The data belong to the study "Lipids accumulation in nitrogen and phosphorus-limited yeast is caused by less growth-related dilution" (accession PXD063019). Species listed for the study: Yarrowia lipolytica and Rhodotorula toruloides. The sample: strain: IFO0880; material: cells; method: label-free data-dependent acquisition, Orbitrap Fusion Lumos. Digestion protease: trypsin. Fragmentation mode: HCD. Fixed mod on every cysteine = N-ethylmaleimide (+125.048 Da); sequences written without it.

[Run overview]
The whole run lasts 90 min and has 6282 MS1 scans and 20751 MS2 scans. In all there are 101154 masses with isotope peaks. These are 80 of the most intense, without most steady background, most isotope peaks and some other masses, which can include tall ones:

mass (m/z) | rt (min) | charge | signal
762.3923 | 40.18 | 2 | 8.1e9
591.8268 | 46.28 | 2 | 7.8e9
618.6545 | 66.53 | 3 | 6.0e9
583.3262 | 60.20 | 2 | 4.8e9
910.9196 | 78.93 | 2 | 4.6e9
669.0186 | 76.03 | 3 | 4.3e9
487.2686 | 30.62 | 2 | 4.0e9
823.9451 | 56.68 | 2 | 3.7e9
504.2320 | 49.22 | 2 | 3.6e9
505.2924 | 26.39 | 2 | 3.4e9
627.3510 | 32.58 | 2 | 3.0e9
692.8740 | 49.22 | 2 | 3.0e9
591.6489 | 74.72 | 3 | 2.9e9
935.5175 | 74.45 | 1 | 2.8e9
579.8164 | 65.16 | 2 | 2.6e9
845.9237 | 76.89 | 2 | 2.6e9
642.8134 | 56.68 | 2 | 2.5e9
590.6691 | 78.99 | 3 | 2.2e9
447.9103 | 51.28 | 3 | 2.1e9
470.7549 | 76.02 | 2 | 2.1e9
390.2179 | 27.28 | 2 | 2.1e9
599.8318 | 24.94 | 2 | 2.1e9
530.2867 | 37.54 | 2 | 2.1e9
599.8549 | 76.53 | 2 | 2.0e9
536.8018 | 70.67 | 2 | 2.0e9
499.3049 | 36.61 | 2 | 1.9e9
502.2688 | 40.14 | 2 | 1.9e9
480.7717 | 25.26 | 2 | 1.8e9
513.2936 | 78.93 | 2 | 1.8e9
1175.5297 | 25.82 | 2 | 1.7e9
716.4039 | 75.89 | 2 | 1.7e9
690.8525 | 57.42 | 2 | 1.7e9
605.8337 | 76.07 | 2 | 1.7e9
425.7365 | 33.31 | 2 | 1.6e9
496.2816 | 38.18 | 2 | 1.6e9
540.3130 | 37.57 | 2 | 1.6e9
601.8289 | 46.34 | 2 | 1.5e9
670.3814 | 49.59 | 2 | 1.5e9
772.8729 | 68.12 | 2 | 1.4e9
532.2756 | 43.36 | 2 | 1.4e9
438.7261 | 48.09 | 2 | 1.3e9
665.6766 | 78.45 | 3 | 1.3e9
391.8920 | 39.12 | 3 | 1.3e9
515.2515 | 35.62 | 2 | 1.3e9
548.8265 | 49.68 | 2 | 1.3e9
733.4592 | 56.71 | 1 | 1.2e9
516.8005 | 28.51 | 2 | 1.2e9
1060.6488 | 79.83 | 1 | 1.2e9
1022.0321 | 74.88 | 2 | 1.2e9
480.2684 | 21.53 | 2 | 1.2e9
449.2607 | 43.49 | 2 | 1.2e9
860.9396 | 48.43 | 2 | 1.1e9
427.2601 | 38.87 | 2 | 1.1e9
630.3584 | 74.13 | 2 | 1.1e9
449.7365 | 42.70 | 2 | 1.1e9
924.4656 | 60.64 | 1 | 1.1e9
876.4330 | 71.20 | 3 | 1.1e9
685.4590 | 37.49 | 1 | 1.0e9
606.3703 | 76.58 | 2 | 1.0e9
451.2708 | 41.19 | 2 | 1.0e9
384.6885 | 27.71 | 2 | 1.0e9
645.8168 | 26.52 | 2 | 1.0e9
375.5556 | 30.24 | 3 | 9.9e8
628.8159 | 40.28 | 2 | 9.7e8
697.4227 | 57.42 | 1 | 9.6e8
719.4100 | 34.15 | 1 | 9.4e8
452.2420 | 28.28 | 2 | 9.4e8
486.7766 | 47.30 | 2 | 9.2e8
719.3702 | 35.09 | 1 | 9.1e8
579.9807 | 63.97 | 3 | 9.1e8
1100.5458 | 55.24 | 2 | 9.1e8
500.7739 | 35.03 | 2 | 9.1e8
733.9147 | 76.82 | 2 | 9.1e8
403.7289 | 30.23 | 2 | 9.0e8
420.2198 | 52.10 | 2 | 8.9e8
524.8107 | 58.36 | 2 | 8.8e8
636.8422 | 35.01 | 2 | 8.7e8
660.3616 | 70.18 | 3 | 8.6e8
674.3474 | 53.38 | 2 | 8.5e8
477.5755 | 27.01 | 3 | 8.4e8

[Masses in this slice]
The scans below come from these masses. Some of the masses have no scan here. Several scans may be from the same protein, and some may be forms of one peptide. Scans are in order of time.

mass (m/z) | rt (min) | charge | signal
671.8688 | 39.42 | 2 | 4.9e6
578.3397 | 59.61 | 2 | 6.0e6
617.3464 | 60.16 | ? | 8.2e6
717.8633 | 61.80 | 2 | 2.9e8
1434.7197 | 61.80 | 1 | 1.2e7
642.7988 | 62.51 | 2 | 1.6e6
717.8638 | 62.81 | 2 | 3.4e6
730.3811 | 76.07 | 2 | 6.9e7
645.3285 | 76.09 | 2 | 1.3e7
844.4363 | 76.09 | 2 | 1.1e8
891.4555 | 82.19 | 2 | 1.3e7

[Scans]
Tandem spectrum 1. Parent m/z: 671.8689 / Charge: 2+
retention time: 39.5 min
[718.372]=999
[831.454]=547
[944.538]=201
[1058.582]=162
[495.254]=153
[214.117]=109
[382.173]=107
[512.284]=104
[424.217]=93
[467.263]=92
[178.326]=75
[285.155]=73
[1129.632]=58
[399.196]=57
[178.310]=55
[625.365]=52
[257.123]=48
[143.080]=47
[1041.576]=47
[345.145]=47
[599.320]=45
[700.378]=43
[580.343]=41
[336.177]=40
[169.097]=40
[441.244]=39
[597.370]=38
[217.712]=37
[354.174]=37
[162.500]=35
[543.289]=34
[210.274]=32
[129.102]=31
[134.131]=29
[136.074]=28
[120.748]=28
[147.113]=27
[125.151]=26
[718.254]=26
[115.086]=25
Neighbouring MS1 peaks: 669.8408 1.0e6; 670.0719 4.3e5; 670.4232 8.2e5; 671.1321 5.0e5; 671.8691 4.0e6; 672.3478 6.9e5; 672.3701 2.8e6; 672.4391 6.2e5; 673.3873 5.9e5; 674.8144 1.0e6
Proposed peptide: AAAANIIPSSTGAAK - very strong
Assignments:
115.086,a2
129.102,y1-H2O
143.080,b2
147.113,y1
214.117,b3
257.123,int. AAN
285.155,b4
382.173,b5-NH3
399.196,b5
495.254,b6-NH3
512.284,b6
597.370,a7
625.365,b7
718.372,y8
831.454,y9
944.538,y10
1058.582,y11

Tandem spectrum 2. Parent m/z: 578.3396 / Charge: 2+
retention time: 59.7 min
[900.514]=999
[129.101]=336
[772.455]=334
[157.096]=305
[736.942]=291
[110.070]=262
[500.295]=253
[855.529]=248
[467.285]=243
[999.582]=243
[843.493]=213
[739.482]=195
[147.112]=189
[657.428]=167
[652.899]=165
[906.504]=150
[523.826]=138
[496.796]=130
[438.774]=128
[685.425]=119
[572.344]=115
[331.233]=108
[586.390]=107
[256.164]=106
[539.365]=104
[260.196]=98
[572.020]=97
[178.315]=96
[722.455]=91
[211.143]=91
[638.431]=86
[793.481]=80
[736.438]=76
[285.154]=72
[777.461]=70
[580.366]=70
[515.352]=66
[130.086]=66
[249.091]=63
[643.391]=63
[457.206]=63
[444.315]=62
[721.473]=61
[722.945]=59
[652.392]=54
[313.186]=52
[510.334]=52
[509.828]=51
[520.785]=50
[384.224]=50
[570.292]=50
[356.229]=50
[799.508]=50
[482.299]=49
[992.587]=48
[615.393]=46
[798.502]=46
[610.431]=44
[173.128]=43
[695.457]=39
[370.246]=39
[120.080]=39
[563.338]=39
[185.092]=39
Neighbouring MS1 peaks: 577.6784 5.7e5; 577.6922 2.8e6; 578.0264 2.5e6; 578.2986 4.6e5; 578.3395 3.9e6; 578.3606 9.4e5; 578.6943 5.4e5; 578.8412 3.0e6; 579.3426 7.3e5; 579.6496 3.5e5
Proposed peptide: GVVGADAAAILAK - very strong
Assignments:
129.101,a2
130.086,y1-NH3
147.112,y1
157.096,b2
256.164,b3
313.186,b4
331.233,y3
356.229,a5
384.224,b5
444.315,y4
500.295,y11^2
515.352,y5
570.292,b7
586.390,y6
657.428,y7
772.455,y8
843.493,y9
900.514,y10
999.582,y11

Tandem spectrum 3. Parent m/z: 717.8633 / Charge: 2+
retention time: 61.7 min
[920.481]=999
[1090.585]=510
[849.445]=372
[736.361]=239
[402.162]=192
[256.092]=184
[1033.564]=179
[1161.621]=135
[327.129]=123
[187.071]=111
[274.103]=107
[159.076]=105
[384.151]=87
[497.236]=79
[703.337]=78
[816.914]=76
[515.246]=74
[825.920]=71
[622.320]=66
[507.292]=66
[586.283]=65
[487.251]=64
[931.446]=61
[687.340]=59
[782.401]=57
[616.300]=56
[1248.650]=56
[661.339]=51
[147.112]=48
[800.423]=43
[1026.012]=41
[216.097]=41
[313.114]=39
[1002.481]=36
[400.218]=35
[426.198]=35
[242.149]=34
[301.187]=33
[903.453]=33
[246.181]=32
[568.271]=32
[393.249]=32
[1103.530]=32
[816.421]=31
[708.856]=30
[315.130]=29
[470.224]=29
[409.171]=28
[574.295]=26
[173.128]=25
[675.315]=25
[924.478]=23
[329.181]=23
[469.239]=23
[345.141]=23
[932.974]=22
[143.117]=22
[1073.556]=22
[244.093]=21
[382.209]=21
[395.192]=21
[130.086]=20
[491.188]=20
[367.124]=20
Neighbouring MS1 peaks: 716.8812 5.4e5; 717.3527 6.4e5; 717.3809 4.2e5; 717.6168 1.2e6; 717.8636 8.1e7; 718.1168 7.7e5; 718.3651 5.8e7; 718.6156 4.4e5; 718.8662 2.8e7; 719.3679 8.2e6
Proposed peptide: DASAGIALNDNFVK - very strong
Assignments:
130.086,y1-NH3
147.112,y1
159.076,a2
187.071,b2
216.097,int. SAG
242.149,int. AGI
246.181,y2
256.092,b3-H2O
274.103,b3
327.129,b4-H2O
329.181,int. SAGI
345.141,b4
384.151,b5-H2O
393.249,y3
402.162,b5
487.251,a6
491.188,int. NDNF
497.236,b6-H2O
507.292,y4
515.246,b6
568.271,b7-H2O
586.283,b7
622.320,y5
708.856,parent-H2O^2
736.361,y6
849.445,y7
903.453,y8-NH3
920.481,y8
1033.564,y9
1073.556,y10-NH3
1090.585,y10
1161.621,y11
1248.650,y12

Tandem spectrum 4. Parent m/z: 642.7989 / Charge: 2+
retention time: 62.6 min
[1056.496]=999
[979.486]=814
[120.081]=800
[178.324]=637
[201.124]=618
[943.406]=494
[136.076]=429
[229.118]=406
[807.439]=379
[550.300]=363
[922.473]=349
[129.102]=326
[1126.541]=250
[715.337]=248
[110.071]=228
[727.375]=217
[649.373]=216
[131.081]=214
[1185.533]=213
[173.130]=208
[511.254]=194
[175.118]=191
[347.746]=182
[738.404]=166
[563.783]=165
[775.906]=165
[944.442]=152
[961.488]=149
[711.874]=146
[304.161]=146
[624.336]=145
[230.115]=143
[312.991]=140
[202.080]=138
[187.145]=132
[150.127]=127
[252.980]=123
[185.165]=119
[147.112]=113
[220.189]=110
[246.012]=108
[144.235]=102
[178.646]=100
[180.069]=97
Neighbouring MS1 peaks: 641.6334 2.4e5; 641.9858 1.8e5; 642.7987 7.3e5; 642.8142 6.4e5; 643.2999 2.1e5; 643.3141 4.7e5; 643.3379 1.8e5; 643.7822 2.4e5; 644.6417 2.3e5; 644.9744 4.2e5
Proposed peptide: VEICNFSGYK - very strong
Assignments:
120.081,Imm-F
129.102,y1-H2O
136.076,Imm-Y
147.112,y1
201.124,a2
229.118,b2
715.337,y6
943.406,y7
1056.496,y8
1185.533,y9
Probably mixed in: SAFGDGTVFVER/2 at m/z 642.81, with y1 175.118, y2 304.161, y4 550.300, y5 649.373, y7 807.439, y9 979.486

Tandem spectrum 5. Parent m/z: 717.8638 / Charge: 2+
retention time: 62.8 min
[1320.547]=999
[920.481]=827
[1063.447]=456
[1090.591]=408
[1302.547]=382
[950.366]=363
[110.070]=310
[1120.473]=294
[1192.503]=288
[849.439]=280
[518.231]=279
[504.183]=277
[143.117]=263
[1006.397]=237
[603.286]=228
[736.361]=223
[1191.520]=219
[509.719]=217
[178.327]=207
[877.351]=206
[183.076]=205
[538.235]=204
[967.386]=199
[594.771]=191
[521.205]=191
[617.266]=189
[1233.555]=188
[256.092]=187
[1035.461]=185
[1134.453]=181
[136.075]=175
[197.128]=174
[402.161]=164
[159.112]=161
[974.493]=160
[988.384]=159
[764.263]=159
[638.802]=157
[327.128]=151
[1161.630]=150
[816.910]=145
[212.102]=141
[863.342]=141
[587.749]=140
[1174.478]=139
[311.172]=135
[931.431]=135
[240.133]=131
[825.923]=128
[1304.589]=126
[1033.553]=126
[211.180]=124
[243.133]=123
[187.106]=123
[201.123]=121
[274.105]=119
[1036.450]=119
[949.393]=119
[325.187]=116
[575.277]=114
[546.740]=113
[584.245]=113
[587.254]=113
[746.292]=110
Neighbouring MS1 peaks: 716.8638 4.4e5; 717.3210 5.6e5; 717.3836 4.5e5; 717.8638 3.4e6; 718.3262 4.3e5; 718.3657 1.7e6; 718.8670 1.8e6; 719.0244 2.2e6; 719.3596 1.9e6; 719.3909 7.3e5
Same precursor as scan 3. The peaks in common include scan 3's b3, b5, y6, y7, y8, y9, y10 and y11.
Proposed peptide: DASAGIALNDNFVK - strong
Assignments:
256.092,b3-H2O
274.105,b3
327.128,b4-H2O
402.161,b5
736.361,y6
849.439,y7
920.481,y8
1033.553,y9
1090.591,y10
1161.630,y11

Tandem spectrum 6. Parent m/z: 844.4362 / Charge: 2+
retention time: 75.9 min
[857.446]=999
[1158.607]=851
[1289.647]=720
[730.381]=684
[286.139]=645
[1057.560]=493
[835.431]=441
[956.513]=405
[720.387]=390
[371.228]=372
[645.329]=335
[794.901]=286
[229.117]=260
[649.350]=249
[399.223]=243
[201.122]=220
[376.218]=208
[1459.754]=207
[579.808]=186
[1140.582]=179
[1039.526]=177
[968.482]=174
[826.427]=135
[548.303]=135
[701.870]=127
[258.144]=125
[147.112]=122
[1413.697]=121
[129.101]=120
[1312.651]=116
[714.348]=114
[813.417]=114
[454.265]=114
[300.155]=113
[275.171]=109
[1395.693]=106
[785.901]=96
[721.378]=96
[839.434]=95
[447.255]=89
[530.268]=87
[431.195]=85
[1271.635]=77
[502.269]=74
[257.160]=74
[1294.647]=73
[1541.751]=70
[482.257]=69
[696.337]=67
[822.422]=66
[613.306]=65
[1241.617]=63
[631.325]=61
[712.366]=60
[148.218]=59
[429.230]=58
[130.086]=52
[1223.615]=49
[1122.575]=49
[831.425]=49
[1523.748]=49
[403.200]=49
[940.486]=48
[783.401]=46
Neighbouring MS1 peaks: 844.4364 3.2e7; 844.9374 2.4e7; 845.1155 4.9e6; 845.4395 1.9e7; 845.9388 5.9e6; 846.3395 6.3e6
Proposed peptide: VEGLMTTVHATTATQK - very strong
Assignments:
129.101,y1-H2O
130.086,y1-NH3
147.112,y1
201.122,a2
229.117,b2
257.160,y2-H2O
258.144,a3
275.171,y2
286.139,b3
300.155,int. EGL
371.228,a4
376.218,y3
399.223,b4
403.200,int. GLMT
429.230,y8^2
431.195,int. EGLM
447.255,y4
502.269,a5
530.268,b5
548.303,y5
579.808,y11^2
613.306,b6-H2O
645.329,y12^2
649.350,y6
701.870,y13^2
714.348,b7-H2O
720.387,y7
721.378,y14-H2O^2
730.381,y14^2
785.901,y15-H2O^2
794.901,y15^2
813.417,b8-H2O
831.425,b8
835.431,parent-H2O^2
839.434,y8-H2O
857.446,y8
940.486,a9
956.513,y9
968.482,b9
1039.526,b10
1057.560,y10
1158.607,y11
1223.615,b12-H2O
1241.617,b12
1271.635,y12-H2O
1289.647,y12
1294.647,b13-H2O
1312.651,b13
1395.693,b14-H2O
1413.697,b14
1459.754,y14
1523.748,b15-H2O
1541.751,b15

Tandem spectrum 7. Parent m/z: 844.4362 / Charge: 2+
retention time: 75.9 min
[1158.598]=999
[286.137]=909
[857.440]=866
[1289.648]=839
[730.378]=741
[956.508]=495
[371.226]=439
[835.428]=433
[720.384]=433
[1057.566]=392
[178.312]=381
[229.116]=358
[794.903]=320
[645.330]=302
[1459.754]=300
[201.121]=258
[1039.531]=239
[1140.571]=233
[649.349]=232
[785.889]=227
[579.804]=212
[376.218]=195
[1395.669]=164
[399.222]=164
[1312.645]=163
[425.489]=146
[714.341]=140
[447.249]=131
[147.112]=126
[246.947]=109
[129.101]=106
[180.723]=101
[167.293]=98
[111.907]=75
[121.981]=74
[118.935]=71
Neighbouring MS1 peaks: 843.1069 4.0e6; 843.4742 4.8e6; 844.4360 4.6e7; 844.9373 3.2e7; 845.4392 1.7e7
Same precursor as scan 6 and at about the same time. The peaks in common include that scan's y10, y11, y11^2, y12, y12^2, y14, y14^2 and y15^2.
Proposed peptide: VEGLMTTVHATTATQK - very strong
Assignments:
129.101,y1-H2O
147.112,y1
201.121,a2
229.116,b2
286.137,b3
371.226,a4
376.218,y3
399.222,b4
447.249,y4
579.804,y11^2
645.330,y12^2
649.349,y6
714.341,b7-H2O
720.384,y7
730.378,y14^2
785.889,y15-H2O^2
794.903,y15^2
835.428,parent-H2O^2
857.440,y8
956.508,y9
1039.531,b10
1057.566,y10
1140.571,b11
1158.598,y11
1289.648,y12
1312.645,b13
1395.669,b14-H2O
1459.754,y14

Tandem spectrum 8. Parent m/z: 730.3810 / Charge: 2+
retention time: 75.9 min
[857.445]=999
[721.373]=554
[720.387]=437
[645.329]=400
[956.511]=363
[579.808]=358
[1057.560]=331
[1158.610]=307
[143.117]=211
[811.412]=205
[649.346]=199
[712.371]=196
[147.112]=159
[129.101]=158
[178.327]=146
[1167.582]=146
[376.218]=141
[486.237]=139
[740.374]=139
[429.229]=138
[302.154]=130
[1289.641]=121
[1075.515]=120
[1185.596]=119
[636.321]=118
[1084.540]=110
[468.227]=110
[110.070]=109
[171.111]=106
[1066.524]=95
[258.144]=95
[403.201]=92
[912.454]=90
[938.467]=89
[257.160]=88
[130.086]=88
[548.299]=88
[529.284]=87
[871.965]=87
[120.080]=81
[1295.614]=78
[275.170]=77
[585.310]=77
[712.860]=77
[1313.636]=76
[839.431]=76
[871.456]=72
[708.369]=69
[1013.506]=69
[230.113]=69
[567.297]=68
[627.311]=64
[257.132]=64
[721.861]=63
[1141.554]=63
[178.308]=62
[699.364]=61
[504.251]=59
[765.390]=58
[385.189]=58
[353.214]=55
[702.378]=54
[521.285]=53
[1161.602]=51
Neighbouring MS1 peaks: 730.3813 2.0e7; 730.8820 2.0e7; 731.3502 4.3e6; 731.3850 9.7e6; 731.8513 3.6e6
Compared with scan 6, this peptide measures about 228.11 Da lighter. The two peak together, so the shorter may have broken off the longer in the ion source. Recurring here: scan 6's y8, y8^2, y9, y10, y11, y11^2, y12 and y12^2. Moved by the same mass: that scan's b4 to 171.111 (b2 here), b5 to 302.154 (b3 here), b9 to 740.374 (b7 here), b10 to 811.412 (b8 here), b12 to 1013.506 (b10 here).
Proposed peptide: GLMTTVHATTATQK - very strong
Assignments:
110.070,Imm-H
129.101,y1-H2O
130.086,y1-NH3
143.117,a2
147.112,y1
171.111,b2
230.113,int. TQ
257.160,y2-H2O
258.144,y2-NH3
275.170,y2
302.154,b3
376.218,y3
385.189,b4-H2O
403.201,b4
429.229,y8^2
486.237,b5-H2O
504.251,b5
529.284,y10^2
548.299,y5
579.808,y11^2
585.310,b6-H2O
636.321,y12-H2O^2
645.329,y12^2
649.346,y6
702.378,y7-H2O
720.387,y7
721.373,parent-H2O^2
721.861,parent-NH3^2
740.374,b7
811.412,b8
839.431,y8-H2O
857.445,y8
912.454,b9
956.511,y9
1013.506,b10
1057.560,y10
1066.524,b11-H2O
1084.540,b11
1158.610,y11
1167.582,b12-H2O
1185.596,b12
1289.641,y12
1313.636,b13

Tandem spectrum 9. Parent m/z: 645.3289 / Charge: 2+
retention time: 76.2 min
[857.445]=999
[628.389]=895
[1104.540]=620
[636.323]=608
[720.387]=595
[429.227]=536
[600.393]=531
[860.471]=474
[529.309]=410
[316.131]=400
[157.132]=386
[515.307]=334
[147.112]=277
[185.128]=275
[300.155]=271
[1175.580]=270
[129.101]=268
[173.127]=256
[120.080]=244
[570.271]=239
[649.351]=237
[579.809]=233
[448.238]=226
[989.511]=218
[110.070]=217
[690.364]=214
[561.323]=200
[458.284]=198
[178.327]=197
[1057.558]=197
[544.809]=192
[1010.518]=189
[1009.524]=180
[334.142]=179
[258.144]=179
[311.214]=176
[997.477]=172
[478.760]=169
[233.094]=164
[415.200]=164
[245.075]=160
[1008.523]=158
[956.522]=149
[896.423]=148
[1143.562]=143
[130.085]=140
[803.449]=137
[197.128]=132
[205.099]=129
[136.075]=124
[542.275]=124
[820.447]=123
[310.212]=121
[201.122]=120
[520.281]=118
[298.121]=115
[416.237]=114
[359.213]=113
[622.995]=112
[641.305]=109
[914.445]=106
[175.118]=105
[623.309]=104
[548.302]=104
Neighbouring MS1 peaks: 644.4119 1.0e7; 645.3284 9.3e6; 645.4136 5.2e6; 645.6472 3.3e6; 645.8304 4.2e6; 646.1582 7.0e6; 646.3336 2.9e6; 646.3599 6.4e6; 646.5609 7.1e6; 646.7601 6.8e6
Relative to scan 8, this peptide measures about 170.10 Da lighter. The two peak together, so the shorter may have broken off the longer in the ion source. Shared peaks include scan 8's y5, y6, y7, y8, y8^2, y9, y10 and y11^2. Shifted by that mass: scan 8's b4 to 233.094 (b2 here), b5 to 334.142 (b3 here), b7 to 570.271 (b5 here), b8 to 641.305 (b6 here), b11 to 914.445 (b9 here).
Proposed peptide: MTTVHATTATQK - very strong
Assignments:
110.070,Imm-H
129.101,y1-H2O
130.085,y1-NH3
147.112,y1
173.127,int. TV-CO
201.122,int. TV
205.099,a2
233.094,b2
258.144,y2-NH3
316.131,b3-H2O
334.142,b3
415.200,b4-H2O
429.227,y8^2
478.760,y9^2
520.281,y10-H2O^2
542.275,a5
548.302,y5
570.271,b5
579.809,y11^2
636.323,parent-H2O^2
641.305,b6
649.351,y6
720.387,y7
857.445,y8
896.423,b9-H2O
914.445,b9
956.522,y9
997.477,b10-H2O
1057.558,y10

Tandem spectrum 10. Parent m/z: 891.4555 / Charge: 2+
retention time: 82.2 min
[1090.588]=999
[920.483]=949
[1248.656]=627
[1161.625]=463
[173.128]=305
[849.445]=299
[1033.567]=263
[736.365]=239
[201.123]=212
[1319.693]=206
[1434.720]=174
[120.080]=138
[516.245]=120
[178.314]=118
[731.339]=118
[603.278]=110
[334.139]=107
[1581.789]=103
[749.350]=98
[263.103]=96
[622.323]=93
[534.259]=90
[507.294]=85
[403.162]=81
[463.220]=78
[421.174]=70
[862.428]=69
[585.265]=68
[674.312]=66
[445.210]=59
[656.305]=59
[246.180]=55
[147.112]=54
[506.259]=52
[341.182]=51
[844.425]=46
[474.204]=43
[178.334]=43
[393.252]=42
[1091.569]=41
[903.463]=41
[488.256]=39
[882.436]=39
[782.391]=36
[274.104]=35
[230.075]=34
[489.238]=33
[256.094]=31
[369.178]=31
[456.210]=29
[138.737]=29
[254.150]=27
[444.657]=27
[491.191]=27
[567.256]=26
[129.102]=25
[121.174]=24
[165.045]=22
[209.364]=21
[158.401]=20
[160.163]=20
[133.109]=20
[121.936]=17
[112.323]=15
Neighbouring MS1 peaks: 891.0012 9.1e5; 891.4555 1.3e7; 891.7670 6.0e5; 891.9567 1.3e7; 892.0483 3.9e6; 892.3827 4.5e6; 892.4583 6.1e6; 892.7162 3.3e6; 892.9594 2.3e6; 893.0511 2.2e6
Compared with scan 5, this peptide measures about 347.18 Da heavier. Recurring here: scan 5's y6, y7, y8, y9, y10 and y11. Moved by the same mass: scan 5's b5 to 749.350 (b8 here).
Proposed peptide: SIFDASAGIALNDNFVK - very strong
Assignments:
120.080,Imm-F
129.102,y1-H2O
147.112,y1
173.128,a2
201.123,b2
230.075,int. ND
246.180,y2
256.094,int. DAS-H2O
263.103,int. FD
274.104,int. DAS
334.139,int. FDA
393.252,y3
421.174,int. FDAS
445.210,b4-H2O
463.220,b4
491.191,int. NDNF
506.259,a5
507.294,y4
516.245,b5-H2O
534.259,b5
603.278,b6-H2O
622.323,y5
674.312,b7-H2O
731.339,b8-H2O
736.365,y6
749.350,b8
782.391,y15-H2O^2
844.425,b9-H2O
849.445,y7
862.428,b9
903.463,y8-NH3
920.483,y8
1033.567,y9
1090.588,y10
1161.625,y11
1248.656,y12
1319.693,y13
1434.720,y14
1581.789,y15

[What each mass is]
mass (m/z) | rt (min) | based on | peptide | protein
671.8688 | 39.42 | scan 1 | AAAANIIPSSTGAAK | Glyceraldehyde-3-phosphate dehydrogenase (A0A511KM39)
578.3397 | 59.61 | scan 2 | GVVGADAAAILAK | 60S ribosomal protein l24 (A0A511KMJ6)
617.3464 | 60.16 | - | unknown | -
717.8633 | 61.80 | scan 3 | DASAGIALNDNFVK | Glyceraldehyde-3-phosphate dehydrogenase (A0A511KM39)
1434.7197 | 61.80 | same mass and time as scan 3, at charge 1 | DASAGIALNDNFVK | Glyceraldehyde-3-phosphate dehydrogenase (A0A511KM39)
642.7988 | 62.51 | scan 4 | VEICNFSGYK | 60S ribosomal protein l24 (A0A511KMJ6)
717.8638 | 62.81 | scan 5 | DASAGIALNDNFVK | Glyceraldehyde-3-phosphate dehydrogenase (A0A511KM39)
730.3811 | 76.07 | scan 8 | GLMTTVHATTATQK | Glyceraldehyde-3-phosphate dehydrogenase (A0A511KM39)
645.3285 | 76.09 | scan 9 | MTTVHATTATQK | Glyceraldehyde-3-phosphate dehydrogenase (A0A511KM39)
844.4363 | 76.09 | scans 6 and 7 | VEGLMTTVHATTATQK | Glyceraldehyde-3-phosphate dehydrogenase (A0A511KM39)
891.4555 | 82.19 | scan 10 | SIFDASAGIALNDNFVK | Glyceraldehyde-3-phosphate dehydrogenase (A0A511KM39)

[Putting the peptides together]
- Scans 1, 3, 5, 6, 7, 8, 9 and 10: 6 peptides of Glyceraldehyde-3-phosphate dehydrogenase (Rt10032_c15g5469, A0A511KM39). These scans cover residues 198-213, 228-242 and 320-336 of its 343 residues.
- Scans 2 and 4: 2 peptides of 60S ribosomal protein l24 (Rt10032_c12g4751, A0A511KMJ6). These scans cover residues 3-12 and 81-93 of its 151 residues.